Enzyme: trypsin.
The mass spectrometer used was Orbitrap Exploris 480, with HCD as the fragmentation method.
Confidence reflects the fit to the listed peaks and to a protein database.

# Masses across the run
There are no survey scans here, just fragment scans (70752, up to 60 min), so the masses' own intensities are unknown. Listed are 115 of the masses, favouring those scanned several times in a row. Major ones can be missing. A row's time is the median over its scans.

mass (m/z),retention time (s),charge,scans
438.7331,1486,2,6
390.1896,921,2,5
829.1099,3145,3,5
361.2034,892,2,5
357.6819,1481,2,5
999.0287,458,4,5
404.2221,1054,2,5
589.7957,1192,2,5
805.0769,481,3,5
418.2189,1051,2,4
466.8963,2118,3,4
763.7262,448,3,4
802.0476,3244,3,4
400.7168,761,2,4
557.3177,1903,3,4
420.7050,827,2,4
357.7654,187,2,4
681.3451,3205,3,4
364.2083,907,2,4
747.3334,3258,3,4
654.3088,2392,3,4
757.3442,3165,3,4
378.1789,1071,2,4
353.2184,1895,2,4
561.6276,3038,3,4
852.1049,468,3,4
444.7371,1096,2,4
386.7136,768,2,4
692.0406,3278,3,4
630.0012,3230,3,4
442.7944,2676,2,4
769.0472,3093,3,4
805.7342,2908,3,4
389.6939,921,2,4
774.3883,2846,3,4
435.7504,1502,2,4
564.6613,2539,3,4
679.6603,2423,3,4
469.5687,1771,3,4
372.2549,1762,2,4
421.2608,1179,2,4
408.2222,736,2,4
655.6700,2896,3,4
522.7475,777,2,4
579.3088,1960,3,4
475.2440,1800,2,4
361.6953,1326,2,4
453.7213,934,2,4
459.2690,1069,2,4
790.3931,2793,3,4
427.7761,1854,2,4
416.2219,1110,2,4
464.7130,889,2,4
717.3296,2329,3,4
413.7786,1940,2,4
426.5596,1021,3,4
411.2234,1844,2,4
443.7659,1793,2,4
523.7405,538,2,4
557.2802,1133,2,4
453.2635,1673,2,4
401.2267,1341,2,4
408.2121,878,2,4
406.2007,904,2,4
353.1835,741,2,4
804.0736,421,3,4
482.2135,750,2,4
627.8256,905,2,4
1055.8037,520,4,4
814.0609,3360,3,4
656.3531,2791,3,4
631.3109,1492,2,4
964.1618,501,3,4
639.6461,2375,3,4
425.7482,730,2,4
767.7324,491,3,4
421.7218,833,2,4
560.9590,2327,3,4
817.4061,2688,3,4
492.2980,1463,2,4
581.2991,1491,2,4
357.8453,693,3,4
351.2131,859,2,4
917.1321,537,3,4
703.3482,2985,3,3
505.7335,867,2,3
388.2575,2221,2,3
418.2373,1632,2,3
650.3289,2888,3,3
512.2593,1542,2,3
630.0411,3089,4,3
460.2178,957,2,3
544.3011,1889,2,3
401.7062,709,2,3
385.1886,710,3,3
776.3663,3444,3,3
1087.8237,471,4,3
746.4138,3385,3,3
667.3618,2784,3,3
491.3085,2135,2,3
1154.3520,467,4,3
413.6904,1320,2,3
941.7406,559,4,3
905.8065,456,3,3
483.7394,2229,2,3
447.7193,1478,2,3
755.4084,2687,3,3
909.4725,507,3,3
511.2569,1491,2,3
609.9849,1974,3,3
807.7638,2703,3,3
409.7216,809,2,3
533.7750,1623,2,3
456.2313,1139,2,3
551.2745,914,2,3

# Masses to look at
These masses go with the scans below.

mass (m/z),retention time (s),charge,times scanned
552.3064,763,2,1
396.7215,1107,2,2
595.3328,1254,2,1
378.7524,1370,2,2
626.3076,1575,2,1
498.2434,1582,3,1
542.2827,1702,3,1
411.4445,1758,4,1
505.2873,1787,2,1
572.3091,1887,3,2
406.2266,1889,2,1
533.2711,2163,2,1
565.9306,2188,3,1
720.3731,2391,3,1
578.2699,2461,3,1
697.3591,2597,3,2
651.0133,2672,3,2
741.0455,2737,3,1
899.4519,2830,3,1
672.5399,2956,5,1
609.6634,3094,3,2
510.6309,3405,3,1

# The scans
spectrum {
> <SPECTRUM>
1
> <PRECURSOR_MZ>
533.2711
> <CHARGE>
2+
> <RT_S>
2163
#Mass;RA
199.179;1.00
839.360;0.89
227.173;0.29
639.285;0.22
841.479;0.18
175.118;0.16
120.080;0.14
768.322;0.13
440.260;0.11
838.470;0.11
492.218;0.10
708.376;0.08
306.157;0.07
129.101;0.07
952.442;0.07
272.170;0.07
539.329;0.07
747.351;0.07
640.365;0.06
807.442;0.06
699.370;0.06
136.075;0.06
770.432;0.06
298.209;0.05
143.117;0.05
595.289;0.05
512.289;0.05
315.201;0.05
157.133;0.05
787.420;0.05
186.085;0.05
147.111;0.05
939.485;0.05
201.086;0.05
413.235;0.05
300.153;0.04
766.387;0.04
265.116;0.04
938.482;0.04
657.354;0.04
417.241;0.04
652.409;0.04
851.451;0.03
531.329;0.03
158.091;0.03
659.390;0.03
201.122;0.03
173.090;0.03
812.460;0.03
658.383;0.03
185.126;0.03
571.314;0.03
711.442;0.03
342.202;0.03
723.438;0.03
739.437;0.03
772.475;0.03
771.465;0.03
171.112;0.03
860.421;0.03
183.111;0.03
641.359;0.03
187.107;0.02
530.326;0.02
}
Fragment annotation: y1 at 175.118, y2 at 306.157, y4 at 492.218, y5 at 639.285, y6 at 768.322, y7 at 839.360, y8 at 952.442, b2 at 227.173, b3 at 298.209, y1-NH3 at 158.091, a2 at 199.179, IA-CO internal at 157.133, AE-CO internal at 173.090, IA internal at 185.126, AE internal at 201.086, imm F at 120.080
Candidate peptides:
- LIAEFGEMR, probability 0.99
Probable co-eluting peptide: LINANMMVLGHEPR, 3+, precursor 532.28. Ions: y2 at 272.170, y5 at 595.289, y6 at 708.376, y7 at 807.442, y8 at 938.482

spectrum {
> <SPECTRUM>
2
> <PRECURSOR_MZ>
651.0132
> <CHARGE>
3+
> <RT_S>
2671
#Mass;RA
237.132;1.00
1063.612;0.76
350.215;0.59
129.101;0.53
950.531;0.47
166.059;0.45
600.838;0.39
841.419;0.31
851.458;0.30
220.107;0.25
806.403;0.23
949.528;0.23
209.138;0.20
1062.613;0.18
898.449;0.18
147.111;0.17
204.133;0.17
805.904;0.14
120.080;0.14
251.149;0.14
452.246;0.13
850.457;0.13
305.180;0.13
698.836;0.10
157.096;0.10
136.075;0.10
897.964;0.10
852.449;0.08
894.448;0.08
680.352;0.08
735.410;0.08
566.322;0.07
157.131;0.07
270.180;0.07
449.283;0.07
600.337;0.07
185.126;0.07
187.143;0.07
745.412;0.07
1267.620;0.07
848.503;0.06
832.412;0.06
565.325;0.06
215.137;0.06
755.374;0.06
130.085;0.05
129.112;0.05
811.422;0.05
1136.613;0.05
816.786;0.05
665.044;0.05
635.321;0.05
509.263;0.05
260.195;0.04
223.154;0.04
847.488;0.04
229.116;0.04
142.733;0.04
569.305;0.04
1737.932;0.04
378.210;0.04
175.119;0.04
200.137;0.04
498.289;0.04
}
Fragment annotation: y1 at 147.111, y2 at 260.195, y5 at 680.352, y7 at 894.448, y10 at 1267.620, y11++ at 698.836, y12++ at 755.374, y13++ at 805.904, y14++ at 841.419, y15++ at 897.964, b2 at 157.096, b3 at 270.180, y1-NH3 at 130.085, y14-H2O++ at 832.412, a2 at 129.101, imm Y at 136.075, y13++ isotope at 806.403
Candidate peptides:
- GVIATIEMNKDVEQYLK, probability 0.99
Probable co-eluting peptide: VHLVGIDIFTGK, 2+, precursor 649.88. Ions: y2 at 204.133, b2 at 237.132, y3 at 305.180, b3 at 350.215, b4 at 449.283, y4 at 452.246, y5 at 565.325, y8 at 850.457, y9 at 949.528, y10 at 1062.613

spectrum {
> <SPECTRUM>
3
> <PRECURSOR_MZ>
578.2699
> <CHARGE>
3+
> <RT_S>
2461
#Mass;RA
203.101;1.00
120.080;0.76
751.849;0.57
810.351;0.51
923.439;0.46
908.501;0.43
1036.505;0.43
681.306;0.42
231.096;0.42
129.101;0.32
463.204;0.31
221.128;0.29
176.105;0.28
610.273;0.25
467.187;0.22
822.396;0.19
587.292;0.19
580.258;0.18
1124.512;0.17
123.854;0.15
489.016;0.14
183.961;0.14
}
Fragment annotation: y4 at 463.204, y5 at 610.273, y6 at 681.306, y9 at 1036.505, y10++ at 587.292, y13++ at 751.849, b2 at 231.096, b7 at 810.351, b8 at 923.439, a2 at 203.101, AEEH internal at 467.187, imm F at 120.080
Candidate peptides:
- TEAEEHLLEAFC(cam)AGR, probability 0.99

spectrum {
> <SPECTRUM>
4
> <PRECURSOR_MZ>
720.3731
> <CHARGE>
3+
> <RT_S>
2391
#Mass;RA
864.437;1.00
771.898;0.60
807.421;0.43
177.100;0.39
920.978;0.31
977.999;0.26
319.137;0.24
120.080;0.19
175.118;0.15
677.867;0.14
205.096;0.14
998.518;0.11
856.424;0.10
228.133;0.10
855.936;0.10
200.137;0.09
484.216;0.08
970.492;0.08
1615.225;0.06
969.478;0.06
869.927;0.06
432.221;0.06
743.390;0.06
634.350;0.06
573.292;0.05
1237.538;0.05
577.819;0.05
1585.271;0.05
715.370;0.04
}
Fragment annotation: y1 at 175.118, y5 at 573.292, y7 at 715.370, y10 at 998.518, y11++ at 577.819, y12++ at 634.350, y13++ at 677.867, y14++ at 743.390, y15++ at 771.898, y16++ at 807.421, y17++ at 864.437, y18++ at 920.978, y19++ at 977.999, b2 at 205.096, b3 at 319.137, b4 at 432.221, y19-NH3++ at 969.478, a2 at 177.100, NL-CO internal at 200.137, NL internal at 228.133, imm F at 120.080
Candidate peptides:
- GFNLNAGMSLRPVSAAPSVDR, probability 0.99

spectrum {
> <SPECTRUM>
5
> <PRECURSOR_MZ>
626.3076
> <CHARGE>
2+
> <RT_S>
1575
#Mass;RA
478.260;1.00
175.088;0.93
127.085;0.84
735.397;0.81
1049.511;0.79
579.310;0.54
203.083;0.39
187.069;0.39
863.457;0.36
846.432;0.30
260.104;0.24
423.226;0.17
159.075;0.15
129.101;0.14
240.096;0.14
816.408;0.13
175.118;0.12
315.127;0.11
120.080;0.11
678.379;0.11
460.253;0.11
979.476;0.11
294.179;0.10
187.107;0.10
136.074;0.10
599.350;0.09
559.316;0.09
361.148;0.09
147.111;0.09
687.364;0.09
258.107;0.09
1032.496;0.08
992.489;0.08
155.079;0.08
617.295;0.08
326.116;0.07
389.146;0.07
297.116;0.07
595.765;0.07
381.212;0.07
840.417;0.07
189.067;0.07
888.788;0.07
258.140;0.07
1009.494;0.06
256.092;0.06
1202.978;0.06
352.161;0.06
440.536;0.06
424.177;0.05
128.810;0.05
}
Fragment annotation: y1 at 147.111, y2 at 294.179, y3 at 381.212, y4 at 478.260, y5 at 579.310, y6 at 678.379, y7 at 735.397, y8 at 863.457, y9 at 992.489, y10 at 1049.511, b2 at 203.083, b3 at 260.104, b4 at 389.146, y1-H2O at 129.101, y4-H2O at 460.253, y8-NH3 at 846.432, y8-H2O++ at 423.226, y10-NH3 at 1032.496, a2 at 175.088, a4 at 361.148, precursor-H2O++ at 617.295, GE-CO internal at 159.075, GE internal at 187.069, MG internal at 189.067, EQ-H2O internal at 240.096, EQ internal at 258.107, GEQ-H2O internal at 297.116, GEQ internal at 315.127, imm F at 120.080
Candidate peptides:
- AMGEQGVTPSFK, probability 0.99

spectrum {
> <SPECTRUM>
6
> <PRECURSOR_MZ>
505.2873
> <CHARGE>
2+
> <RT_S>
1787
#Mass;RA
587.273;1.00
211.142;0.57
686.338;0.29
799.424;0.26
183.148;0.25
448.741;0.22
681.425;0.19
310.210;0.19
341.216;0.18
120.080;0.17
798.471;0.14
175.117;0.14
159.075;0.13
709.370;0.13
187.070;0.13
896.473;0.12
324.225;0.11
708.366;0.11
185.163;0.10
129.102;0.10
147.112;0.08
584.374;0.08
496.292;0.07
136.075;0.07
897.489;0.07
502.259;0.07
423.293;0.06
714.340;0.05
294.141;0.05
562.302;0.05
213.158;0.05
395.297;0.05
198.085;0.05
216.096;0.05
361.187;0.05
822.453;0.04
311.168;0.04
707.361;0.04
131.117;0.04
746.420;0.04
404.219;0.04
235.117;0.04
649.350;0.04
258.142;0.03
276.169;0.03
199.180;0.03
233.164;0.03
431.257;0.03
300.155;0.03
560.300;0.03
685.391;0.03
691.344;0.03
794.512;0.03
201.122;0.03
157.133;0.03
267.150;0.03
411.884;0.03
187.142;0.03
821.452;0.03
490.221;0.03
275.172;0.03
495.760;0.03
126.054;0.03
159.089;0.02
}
Fragment annotation: y1 at 175.117, y4 at 490.221, y5 at 587.273, y5++ at 294.141, y6 at 686.338, y7 at 799.424, y8 at 896.473, y8++ at 448.741, b2 at 211.142, b3 at 324.225, b4 at 423.293, a2 at 183.148, a4 at 395.297, AD-CO internal at 159.075, LV-CO internal at 185.163, AD internal at 187.070, LV internal at 213.158, PLV internal at 310.210
Candidate peptides:
- IPLVPEADR, probability 0.99

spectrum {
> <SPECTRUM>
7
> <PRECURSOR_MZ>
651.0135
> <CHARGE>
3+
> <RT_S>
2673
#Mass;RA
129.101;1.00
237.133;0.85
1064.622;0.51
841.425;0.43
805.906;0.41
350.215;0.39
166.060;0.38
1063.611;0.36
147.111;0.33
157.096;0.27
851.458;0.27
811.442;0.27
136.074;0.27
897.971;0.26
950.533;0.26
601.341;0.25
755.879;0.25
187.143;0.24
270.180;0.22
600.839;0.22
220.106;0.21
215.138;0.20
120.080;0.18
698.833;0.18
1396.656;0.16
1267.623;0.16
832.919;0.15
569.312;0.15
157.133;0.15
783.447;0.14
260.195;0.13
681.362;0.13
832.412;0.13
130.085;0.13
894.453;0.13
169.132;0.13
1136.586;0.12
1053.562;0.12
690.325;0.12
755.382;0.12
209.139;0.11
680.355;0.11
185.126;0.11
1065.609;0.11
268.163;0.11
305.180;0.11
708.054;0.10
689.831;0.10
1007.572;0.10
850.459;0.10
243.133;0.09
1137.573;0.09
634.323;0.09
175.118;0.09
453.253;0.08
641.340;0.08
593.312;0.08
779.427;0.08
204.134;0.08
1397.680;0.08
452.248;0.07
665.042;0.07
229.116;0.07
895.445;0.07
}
The same precursor as scan 2 and at about the same time. Recurring here: that scan's y5, y7, y10, y11++, y12++, y13++, y14++ and y15++.
Fragment annotation: y1 at 147.111, y2 at 260.195, y5 at 680.355, y6 at 779.427, y7 at 894.453, y9 at 1136.586, y10 at 1267.623, y10++ at 634.323, y11 at 1396.656, y11++ at 698.833, y12++ at 755.382, y13++ at 805.906, y14++ at 841.425, y15++ at 897.971, b2 at 157.096, b3 at 270.180, y1-NH3 at 130.085, y11-H2O++ at 689.831, y11-NH3++ at 690.325, y14-H2O++ at 832.412, y14-NH3++ at 832.919, b14-H2O++ at 755.879, a2 at 129.101, IA-CO internal at 157.133, IA internal at 185.126, TI-CO internal at 187.143, TI internal at 215.138, VE internal at 229.116, IE internal at 243.133, imm Y at 136.074
Candidate peptides:
- GVIATIEMNKDVEQYLK, probability 0.99
Probable co-eluting peptide: VHLVGIDIFTGK, 2+, precursor 649.88. Ions: y2 at 204.134, b2 at 237.133, y3 at 305.180, b3 at 350.215, y4 at 452.248, y8 at 850.459

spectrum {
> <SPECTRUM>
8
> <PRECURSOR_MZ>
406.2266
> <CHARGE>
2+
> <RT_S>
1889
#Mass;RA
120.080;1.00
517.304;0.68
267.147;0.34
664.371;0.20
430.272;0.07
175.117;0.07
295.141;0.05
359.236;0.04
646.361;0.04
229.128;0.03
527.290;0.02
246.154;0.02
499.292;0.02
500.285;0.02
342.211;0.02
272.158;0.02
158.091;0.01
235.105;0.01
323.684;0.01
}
Fragment annotation: y1 at 175.117, y3 at 359.236, y4 at 430.272, y5 at 517.304, y6 at 664.371, b2 at 295.141, y1-NH3 at 158.091, y3-NH3 at 342.211, y5-H2O at 499.292, y6-H2O at 646.361, y6-H2O++ at 323.684, a2 at 267.147, FS internal at 235.105, imm F at 120.080
Candidate peptides:
- FFSAALR, probability 0.95

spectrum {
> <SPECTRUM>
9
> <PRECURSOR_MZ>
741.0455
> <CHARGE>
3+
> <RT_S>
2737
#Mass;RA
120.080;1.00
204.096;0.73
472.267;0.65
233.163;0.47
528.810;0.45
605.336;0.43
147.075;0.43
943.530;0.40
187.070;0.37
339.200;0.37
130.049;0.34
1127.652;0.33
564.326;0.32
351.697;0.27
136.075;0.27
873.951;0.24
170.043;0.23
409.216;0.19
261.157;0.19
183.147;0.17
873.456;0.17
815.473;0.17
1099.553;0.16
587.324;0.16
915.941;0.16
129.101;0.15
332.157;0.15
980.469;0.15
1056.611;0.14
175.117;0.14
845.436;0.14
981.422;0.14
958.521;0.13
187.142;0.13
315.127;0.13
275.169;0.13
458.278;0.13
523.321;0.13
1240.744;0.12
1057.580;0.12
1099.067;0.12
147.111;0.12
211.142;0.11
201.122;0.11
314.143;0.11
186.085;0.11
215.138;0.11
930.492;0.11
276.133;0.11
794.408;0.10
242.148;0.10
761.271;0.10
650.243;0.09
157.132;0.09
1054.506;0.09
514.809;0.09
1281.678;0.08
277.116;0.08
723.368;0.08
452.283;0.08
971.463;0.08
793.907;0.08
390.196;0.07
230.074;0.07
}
Fragment annotation: y1 at 147.075, y2 at 204.096, y3 at 332.157, y20++ at 1054.506, b4 at 409.216, b6 at 605.336, b7++ at 351.697, b8 at 815.473, b9 at 943.530, b9++ at 472.267, b10 at 1056.611, b10++ at 528.810, b11 at 1127.652, b11++ at 564.326, b12 at 1240.744, y1-NH3 at 130.049, y2-H2O at 186.085, y2-NH3 at 187.070, y3-H2O at 314.143, y3-NH3 at 315.127, b6-H2O at 587.324, PI-CO internal at 183.147, PI internal at 211.142, DN internal at 230.074, IQ internal at 242.148, FQ internal at 276.133, PIQ internal at 339.200, PIQL internal at 452.283, PIQLA internal at 523.321, imm F at 120.080
Candidate peptides:
- LGHTPVPIQLAIGSEDNFQGQ, probability 0.99

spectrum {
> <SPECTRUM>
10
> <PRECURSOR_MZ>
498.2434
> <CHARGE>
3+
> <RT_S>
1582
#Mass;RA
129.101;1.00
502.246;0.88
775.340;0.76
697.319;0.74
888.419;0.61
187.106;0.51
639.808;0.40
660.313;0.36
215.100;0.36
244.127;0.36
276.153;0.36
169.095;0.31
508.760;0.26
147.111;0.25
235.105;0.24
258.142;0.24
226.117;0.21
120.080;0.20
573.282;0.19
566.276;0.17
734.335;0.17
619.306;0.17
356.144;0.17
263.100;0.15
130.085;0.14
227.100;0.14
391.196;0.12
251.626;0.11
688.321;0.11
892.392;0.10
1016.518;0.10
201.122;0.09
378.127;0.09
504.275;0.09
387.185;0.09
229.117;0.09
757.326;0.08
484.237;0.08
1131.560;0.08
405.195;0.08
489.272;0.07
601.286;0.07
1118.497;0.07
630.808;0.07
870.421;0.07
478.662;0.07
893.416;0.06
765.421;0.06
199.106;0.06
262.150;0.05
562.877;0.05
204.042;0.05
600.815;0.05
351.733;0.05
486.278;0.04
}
Fragment annotation: y1 at 147.111, y2 at 276.153, y3 at 405.195, y4 at 502.246, y4++ at 251.626, y5 at 573.282, y6 at 660.313, y7 at 775.340, y8 at 888.419, y9 at 1016.518, y9++ at 508.760, y10++ at 566.276, y11++ at 639.808, y12++ at 697.319, b2 at 215.100, y1-H2O at 129.101, y1-NH3 at 130.085, y2-H2O at 258.142, y3-H2O at 387.185, y4-H2O at 484.237, y7-H2O at 757.326, y8-H2O at 870.421, y11-H2O++ at 630.808, y12-H2O++ at 688.321, a2 at 187.106, AP internal at 169.095, PE-CO internal at 199.106, ID-CO internal at 201.122, PE internal at 227.100, ID internal at 229.117, DF-CO internal at 235.105, DK internal at 244.127, DF internal at 263.100, PEE internal at 356.144, DFD internal at 378.127, FDK internal at 391.196, FDKI internal at 504.275, imm F at 120.080
Candidate peptides:
- VDFDKIDSAPEEK, probability 0.99

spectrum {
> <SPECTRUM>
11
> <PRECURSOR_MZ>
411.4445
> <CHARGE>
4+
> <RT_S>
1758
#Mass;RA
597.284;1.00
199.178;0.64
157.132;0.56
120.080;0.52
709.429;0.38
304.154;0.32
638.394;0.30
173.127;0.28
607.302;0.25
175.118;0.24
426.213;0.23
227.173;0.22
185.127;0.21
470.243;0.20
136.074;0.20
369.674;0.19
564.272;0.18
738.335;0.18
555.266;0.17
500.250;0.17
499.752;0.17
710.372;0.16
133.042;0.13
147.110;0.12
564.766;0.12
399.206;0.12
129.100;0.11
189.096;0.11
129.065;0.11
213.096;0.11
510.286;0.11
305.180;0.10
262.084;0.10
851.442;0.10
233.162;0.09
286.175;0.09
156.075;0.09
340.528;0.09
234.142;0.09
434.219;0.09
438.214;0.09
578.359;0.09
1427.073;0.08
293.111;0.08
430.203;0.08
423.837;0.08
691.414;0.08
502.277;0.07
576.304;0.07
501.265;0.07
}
Fragment annotation: y1 at 175.118, y3 at 399.206, y4 at 470.243, y5 at 607.302, y5++ at 304.154, y6 at 738.335, y6++ at 369.674, y7++ at 426.213, y8++ at 499.752, y9++ at 564.272, b2 at 185.127, y9-H2O++ at 555.266, a2 at 157.132, imm F at 120.080, imm C(cam) at 133.042, y8++ isotope at 500.250
Candidate peptides:
- ALGGGC(cam)EFIMHASHR, probability 0.99

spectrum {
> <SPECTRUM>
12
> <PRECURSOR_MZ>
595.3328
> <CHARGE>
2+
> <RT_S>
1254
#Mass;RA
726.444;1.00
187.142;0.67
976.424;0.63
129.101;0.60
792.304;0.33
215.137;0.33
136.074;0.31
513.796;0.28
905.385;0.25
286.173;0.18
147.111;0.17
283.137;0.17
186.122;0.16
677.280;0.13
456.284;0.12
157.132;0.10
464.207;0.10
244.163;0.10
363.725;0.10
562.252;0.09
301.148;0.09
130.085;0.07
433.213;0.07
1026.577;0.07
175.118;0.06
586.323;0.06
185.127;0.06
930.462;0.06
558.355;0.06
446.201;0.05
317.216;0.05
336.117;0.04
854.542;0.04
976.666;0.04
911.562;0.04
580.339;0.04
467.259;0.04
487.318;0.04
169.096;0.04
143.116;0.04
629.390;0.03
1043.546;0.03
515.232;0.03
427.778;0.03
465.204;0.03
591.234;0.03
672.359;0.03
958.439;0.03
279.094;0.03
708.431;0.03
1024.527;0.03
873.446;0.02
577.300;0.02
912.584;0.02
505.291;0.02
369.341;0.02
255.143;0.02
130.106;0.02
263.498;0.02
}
Fragment annotation: y1 at 147.111, y3 at 317.216, y5 at 487.318, y6 at 558.355, y7 at 629.390, y8 at 726.444, y8++ at 363.725, y9 at 854.542, y9++ at 427.778, y10 at 911.562, y10++ at 456.284, y11 at 1026.577, y11++ at 513.796, b2 at 279.094, b3 at 336.117, b4 at 464.207, b9 at 873.446, b10 at 930.462, b11 at 1043.546, y1-H2O at 129.101, y1-NH3 at 130.085, y11-NH3++ at 505.291, b4-H2O at 446.201, precursor-H2O++ at 586.323, N(deam)GK internal at 301.148, PAAGLG internal at 467.259, imm Y at 136.074
Candidate peptides:
- YN(deam)GKPAAGLGIK, probability 0.99

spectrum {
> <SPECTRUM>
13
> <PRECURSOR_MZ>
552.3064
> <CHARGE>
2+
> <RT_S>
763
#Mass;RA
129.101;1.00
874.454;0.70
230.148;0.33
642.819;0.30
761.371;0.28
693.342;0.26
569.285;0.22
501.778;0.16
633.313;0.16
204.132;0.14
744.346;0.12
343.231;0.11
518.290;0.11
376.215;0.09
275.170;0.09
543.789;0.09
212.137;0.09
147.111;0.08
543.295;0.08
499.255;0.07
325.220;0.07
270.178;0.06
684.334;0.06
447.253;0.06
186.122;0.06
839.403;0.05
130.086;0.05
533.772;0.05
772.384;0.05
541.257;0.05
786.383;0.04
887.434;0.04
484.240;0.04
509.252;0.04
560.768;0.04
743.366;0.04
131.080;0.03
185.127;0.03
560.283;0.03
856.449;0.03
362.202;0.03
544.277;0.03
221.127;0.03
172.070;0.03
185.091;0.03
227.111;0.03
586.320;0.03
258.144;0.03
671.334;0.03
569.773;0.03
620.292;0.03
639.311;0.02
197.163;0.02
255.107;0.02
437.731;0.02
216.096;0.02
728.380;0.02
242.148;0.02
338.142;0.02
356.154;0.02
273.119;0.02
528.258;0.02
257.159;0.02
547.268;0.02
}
Fragment annotation: y1 at 147.111, y2 at 204.132, y3 at 275.170, y4 at 376.215, y5 at 447.253, y6 at 518.290, y7 at 633.313, y8 at 761.371, y9 at 874.454, y9++ at 437.731, y10++ at 501.778, b2 at 230.148, b3 at 343.231, b5 at 586.320, b7 at 728.380, y1-H2O at 129.101, y1-NH3 at 130.086, y2-H2O at 186.122, y3-H2O at 257.159, y3-NH3 at 258.144, y8-H2O at 743.366, y8-NH3 at 744.346, y9-H2O at 856.449, b2-H2O at 212.137, b3-H2O at 325.220, b5-NH3 at 569.285, precursor-H2O++ at 543.295, precursor-NH3++ at 543.789, LQ internal at 242.148
Candidate peptides:
- TKLQDAATAGK, probability 0.99
Probable co-eluting peptide: GGGTTFAARPQDHSQK, 3+, precursor 553.27. Ions: b3 at 172.070, b4 at 273.119, y3 at 362.202, y4 at 499.255

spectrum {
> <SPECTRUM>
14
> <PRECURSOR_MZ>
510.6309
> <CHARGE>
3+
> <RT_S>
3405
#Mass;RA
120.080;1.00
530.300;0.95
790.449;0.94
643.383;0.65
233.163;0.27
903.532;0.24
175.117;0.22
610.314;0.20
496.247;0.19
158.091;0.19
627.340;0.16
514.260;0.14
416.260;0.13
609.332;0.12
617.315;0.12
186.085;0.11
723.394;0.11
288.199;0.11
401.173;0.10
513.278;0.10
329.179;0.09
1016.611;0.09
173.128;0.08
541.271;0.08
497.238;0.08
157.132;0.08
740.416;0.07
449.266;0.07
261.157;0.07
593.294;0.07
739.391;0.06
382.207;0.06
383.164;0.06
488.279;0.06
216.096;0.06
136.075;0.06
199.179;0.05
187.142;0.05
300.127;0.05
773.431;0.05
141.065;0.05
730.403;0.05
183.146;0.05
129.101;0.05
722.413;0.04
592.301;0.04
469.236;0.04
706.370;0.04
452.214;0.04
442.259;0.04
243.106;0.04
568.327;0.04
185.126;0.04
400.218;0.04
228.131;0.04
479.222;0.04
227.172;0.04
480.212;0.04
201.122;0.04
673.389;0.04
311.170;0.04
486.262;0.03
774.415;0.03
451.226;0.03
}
Fragment annotation: y1 at 175.117, y2 at 288.199, y3 at 416.260, y4 at 530.300, y5 at 643.383, y6 at 790.449, y7 at 903.532, y8 at 1016.611, b2 at 186.085, b3 at 300.127, b4 at 401.173, b5 at 514.260, b6 at 627.340, b7 at 740.416, y4-NH3 at 513.278, y6-NH3 at 773.431, b4-H2O at 383.164, b5-H2O at 496.247, b6-H2O at 609.332, b6-NH3 at 610.314, b7-H2O at 722.413, b7-NH3 at 723.394, a2 at 158.091, a5 at 486.262, LL-CO internal at 199.179, NT internal at 216.096, LL internal at 227.172, IN internal at 228.131, IF-CO internal at 233.163, NQ internal at 243.106, IF internal at 261.157, NTL-H2O internal at 311.170, NTL internal at 329.179, NTLL internal at 442.259, IFIN internal at 488.279, imm F at 120.080
Candidate peptides:
- NANTLLIFINQIR, probability 0.99

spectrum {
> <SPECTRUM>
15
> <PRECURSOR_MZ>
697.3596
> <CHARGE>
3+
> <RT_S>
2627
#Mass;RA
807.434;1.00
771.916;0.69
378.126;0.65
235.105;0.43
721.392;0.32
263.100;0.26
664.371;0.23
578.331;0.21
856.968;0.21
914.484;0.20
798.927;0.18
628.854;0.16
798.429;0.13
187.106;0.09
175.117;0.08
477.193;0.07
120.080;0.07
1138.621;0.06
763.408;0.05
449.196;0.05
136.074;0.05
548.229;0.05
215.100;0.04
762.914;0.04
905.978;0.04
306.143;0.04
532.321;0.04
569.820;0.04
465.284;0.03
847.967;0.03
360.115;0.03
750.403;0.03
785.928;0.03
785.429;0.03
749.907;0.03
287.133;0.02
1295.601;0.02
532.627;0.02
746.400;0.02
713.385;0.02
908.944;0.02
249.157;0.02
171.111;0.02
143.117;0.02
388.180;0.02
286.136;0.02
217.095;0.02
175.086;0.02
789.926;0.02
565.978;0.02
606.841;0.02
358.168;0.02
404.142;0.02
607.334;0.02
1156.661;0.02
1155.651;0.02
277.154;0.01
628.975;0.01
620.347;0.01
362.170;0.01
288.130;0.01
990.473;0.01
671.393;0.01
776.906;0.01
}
Fragment annotation: y1 at 175.117, y4 at 532.321, y7++ at 465.284, y9 at 1155.651, y9++ at 578.331, y10++ at 628.854, y11++ at 664.371, y12++ at 721.392, y13++ at 771.916, y14++ at 807.434, y15++ at 856.968, y16++ at 914.484, b2 at 263.100, b3 at 378.126, b4 at 477.193, b5 at 548.229, y5-NH3 at 671.393, y9-NH3 at 1138.621, y9-NH3++ at 569.820, y13-H2O++ at 762.914, y13-NH3++ at 763.408, y14-H2O++ at 798.429, y14-NH3++ at 798.927, y15-H2O++ at 847.967, b3-H2O at 360.115, a2 at 235.105, a4 at 449.196, VA-CO internal at 143.117, VA internal at 171.111, DV-CO internal at 187.106, DV internal at 215.100, DVA internal at 286.136, ATN internal at 287.133, ATNA internal at 358.168, FDV internal at 362.170, TNAT internal at 388.180, imm F at 120.080, y9 isotope at 1156.661
Candidate peptides:
- DFDVATNATPEQIRPLFR, probability 0.99

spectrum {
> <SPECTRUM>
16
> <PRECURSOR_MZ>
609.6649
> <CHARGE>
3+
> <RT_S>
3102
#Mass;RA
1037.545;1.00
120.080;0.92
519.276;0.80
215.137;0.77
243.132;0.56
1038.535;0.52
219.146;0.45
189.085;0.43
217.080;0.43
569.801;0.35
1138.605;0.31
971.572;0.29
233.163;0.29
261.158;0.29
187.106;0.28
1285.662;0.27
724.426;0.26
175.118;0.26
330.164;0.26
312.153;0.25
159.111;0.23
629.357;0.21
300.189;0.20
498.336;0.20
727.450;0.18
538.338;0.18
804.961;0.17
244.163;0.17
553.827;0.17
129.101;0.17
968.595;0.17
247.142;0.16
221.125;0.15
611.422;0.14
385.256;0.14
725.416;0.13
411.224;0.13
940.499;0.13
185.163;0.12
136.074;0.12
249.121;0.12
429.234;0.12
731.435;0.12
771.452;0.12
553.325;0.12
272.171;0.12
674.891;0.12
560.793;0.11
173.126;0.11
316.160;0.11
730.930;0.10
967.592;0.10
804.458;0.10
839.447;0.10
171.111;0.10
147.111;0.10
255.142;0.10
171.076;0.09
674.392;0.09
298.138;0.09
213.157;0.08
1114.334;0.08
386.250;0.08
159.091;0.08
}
Fragment annotation: y1 at 175.118, y4 at 538.338, y5 at 724.426, y6 at 839.447, y7 at 940.499, y8 at 1037.545, y8++ at 519.276, y9 at 1138.605, y9++ at 569.801, y10 at 1285.662, b2 at 243.132, b3 at 330.164, b4 at 429.234, y4-NH3++ at 261.158, y9-H2O++ at 560.793, b3-H2O at 312.153, b4-H2O at 411.224, a2 at 215.137, SV-CO internal at 159.111, VI-CO internal at 185.163, SV internal at 187.106, VI internal at 213.157, FT-CO internal at 221.125, FT internal at 249.121, SVI internal at 300.189, imm F at 120.080, imm W at 159.091
Candidate peptides:
- LESVIFTPTDWHLLR, probability 0.99
Probable co-eluting peptide: SEFLLEHGAIDLIIPR, 3+, precursor 608.34. Ions: b2 at 217.080, y2 at 272.171, y3 at 385.256, y4 at 498.336, y5 at 611.422, y9 at 967.592

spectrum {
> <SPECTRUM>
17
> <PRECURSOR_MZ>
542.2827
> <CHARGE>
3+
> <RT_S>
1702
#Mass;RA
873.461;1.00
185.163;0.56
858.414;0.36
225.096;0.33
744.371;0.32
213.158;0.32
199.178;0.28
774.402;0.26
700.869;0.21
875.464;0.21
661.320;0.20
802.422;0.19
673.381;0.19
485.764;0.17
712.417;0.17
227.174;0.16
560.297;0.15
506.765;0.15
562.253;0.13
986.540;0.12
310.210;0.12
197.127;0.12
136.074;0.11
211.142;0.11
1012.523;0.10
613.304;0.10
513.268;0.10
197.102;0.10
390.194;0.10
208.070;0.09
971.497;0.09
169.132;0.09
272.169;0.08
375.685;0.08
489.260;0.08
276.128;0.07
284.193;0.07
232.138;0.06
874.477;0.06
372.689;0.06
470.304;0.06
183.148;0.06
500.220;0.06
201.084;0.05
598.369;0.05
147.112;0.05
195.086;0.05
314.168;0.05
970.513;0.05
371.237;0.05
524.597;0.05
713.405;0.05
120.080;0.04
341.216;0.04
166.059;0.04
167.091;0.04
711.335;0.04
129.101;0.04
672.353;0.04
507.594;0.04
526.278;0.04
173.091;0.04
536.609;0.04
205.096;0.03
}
Fragment annotation: y2 at 272.169, y3 at 371.237, y4 at 470.304, y7 at 875.464, y8 at 1012.523, y8++ at 506.765, y11++ at 672.353, y12++ at 700.869, y13+++ at 513.268, b2 at 225.096, b5 at 500.220, b6 at 613.304, b7++ at 375.685, a2 at 197.102, imm F at 120.080, imm Y at 136.074
Candidate peptides:
- SHGFAIHYNQVVPR, probability 0.99

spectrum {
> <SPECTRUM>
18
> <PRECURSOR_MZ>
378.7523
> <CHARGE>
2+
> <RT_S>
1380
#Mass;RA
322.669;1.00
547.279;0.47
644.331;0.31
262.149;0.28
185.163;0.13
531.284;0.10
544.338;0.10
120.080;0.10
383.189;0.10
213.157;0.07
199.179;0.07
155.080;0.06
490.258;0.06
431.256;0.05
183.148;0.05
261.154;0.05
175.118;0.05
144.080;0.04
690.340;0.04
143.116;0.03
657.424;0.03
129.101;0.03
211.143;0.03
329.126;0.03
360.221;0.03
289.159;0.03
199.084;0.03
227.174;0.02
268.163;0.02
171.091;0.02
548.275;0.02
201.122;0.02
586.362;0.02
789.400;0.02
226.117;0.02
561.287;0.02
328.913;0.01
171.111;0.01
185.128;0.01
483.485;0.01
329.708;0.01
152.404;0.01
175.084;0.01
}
Fragment annotation: y2 at 261.154, y3 at 360.221, y4 at 431.256, y5 at 544.338, y6 at 657.424, b2 at 213.157, y1-H2O at 129.101, a2 at 185.163
Candidate peptides:
- VLLAVNK, probability 0.90

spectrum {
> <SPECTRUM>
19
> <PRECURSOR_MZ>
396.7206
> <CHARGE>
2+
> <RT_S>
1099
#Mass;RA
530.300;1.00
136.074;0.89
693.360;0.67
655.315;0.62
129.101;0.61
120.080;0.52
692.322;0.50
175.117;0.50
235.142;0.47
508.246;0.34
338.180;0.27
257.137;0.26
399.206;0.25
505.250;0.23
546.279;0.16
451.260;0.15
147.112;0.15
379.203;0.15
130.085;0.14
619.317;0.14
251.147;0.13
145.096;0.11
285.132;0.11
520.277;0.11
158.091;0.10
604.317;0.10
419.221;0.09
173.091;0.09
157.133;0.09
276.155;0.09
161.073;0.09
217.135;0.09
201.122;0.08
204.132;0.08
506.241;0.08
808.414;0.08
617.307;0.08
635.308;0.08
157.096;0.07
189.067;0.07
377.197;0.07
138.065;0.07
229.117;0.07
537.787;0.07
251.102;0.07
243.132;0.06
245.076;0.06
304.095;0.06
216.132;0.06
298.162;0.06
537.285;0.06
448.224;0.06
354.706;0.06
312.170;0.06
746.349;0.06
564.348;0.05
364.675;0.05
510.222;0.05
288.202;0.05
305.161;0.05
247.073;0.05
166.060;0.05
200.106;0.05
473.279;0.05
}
Fragment annotation: y1 at 175.117, y2 at 288.202, y4 at 473.279, y5 at 530.300, y6 at 693.360, y1-NH3 at 158.091, y5-NH3++ at 257.137, a2 at 235.142, imm Y at 136.074
Candidate peptides:
- VYGANLR, probability 0.98

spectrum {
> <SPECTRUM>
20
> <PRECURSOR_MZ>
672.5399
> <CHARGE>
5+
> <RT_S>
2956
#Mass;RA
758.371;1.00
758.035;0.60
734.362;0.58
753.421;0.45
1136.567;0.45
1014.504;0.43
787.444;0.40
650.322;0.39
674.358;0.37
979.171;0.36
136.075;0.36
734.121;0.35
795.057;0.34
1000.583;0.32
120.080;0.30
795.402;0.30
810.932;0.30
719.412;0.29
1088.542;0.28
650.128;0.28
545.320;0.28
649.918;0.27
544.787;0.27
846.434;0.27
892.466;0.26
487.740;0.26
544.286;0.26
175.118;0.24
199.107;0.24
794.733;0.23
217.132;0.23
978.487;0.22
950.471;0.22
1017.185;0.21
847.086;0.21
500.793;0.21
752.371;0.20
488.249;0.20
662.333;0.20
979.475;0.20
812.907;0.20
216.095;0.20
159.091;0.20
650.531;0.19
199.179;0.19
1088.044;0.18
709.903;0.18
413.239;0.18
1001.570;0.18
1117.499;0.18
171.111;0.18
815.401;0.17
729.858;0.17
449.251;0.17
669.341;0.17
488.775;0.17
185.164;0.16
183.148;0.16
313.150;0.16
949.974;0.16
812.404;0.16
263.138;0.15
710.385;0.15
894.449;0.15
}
Fragment annotation: y1 at 175.118, y4 at 545.320, y5 at 674.358, y6 at 787.444, y11++ at 709.903, y12++ at 753.421, y13++ at 810.932, y14++ at 892.466, y15++ at 949.974, y16++ at 1014.504, y17++ at 1088.044, y18++ at 1136.567, y18+++ at 758.035, y23+++ at 978.487, b9++ at 544.286, b20+++ at 815.401, y7-H2O++ at 449.251, a2 at 183.148, PTN internal at 313.150, imm F at 120.080, imm Y at 136.075, imm W at 159.091, b9++ isotope at 544.787, y18+++ isotope at 758.371, y15++ isotope at 950.471, y17++ isotope at 1088.542
Candidate peptides:
- LPTNPWIHQPFEDYDSLRPHQLEAWIR, probability 0.99

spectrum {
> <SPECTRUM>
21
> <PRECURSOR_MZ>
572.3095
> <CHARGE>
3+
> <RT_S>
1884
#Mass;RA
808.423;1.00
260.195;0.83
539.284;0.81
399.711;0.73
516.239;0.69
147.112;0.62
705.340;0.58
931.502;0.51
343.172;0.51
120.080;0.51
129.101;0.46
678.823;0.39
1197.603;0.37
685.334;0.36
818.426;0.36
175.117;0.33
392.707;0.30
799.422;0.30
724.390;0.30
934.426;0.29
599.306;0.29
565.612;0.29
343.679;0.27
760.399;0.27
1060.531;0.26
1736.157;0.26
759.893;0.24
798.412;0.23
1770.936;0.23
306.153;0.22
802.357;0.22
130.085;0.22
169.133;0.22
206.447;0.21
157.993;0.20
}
Fragment annotation: y1 at 147.112, y2 at 260.195, y6 at 705.340, y7 at 818.426, y8 at 931.502, y9 at 1060.531, y10 at 1197.603, y10++ at 599.306, y13++ at 759.893, y14++ at 808.423, y14+++ at 539.284, b7++ at 392.707, y1-H2O at 129.101, y1-NH3 at 130.085, y14-H2O++ at 799.422, a2 at 169.133, PAH internal at 306.153, PAHLHE internal at 685.334, y13++ isotope at 760.399
Candidate peptides:
- VPAHLHELLNESDLK, probability 0.99

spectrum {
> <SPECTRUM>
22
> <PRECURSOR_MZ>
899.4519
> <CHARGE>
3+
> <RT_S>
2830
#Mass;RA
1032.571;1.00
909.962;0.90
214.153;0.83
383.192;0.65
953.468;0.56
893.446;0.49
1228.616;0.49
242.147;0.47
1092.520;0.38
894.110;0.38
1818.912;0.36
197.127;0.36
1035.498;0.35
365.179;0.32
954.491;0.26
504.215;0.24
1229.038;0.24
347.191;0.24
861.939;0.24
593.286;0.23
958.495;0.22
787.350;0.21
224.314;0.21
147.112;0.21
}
Fragment annotation: y1 at 147.112, y3 at 347.191, y9 at 1032.571, y16 at 1818.912, y16++ at 909.962, y17++ at 953.468, y19++ at 1092.520, b2 at 242.147, b4-NH3 at 383.192, a2 at 214.153, precursor-H2O+++ at 893.446
Candidate peptides:
- QLGTLDYSPGFQYGHPLSFQLAEK, probability 0.90

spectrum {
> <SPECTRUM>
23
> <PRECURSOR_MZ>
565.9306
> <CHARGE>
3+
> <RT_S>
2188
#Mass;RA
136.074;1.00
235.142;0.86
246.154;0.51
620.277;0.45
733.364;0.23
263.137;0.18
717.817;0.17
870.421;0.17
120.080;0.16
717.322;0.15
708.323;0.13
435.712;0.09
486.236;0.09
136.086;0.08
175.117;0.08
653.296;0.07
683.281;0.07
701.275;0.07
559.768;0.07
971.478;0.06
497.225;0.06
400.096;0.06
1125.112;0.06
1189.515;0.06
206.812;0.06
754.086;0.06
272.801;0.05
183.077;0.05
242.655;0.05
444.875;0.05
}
Fragment annotation: y1 at 175.117, y2 at 246.154, y6 at 620.277, y7 at 733.364, y8 at 870.421, y8++ at 435.712, y9++ at 486.236, y10++ at 559.768, y13++ at 717.322, b2 at 263.137, y13-H2O++ at 708.323, a2 at 235.142, imm F at 120.080, imm Y at 136.074, y13++ isotope at 717.817
Candidate peptides:
- YVEADFTHIGAMDAR, probability 0.99

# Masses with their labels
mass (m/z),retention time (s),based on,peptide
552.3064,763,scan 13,TKLQDAATAGK
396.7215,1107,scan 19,VYGANLR
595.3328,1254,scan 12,YN(deam)GKPAAGLGIK
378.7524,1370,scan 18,VLLAVNK
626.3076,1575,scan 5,AMGEQGVTPSFK
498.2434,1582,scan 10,VDFDKIDSAPEEK
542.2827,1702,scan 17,SHGFAIHYNQVVPR
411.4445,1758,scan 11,ALGGGC(cam)EFIMHASHR
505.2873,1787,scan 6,IPLVPEADR
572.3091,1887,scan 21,VPAHLHELLNESDLK
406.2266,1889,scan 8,FFSAALR
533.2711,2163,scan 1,LIAEFGEMR
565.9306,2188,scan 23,YVEADFTHIGAMDAR
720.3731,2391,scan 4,GFNLNAGMSLRPVSAAPSVDR
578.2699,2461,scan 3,TEAEEHLLEAFC(cam)AGR
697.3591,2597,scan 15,DFDVATNATPEQIRPLFR
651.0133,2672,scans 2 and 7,GVIATIEMNKDVEQYLK
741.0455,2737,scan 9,LGHTPVPIQLAIGSEDNFQGQ
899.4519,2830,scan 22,QLGTLDYSPGFQYGHPLSFQLAEK
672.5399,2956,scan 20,LPTNPWIHQPFEDYDSLRPHQLEAWIR
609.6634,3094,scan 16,LESVIFTPTDWHLLR
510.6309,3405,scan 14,NANTLLIFINQIR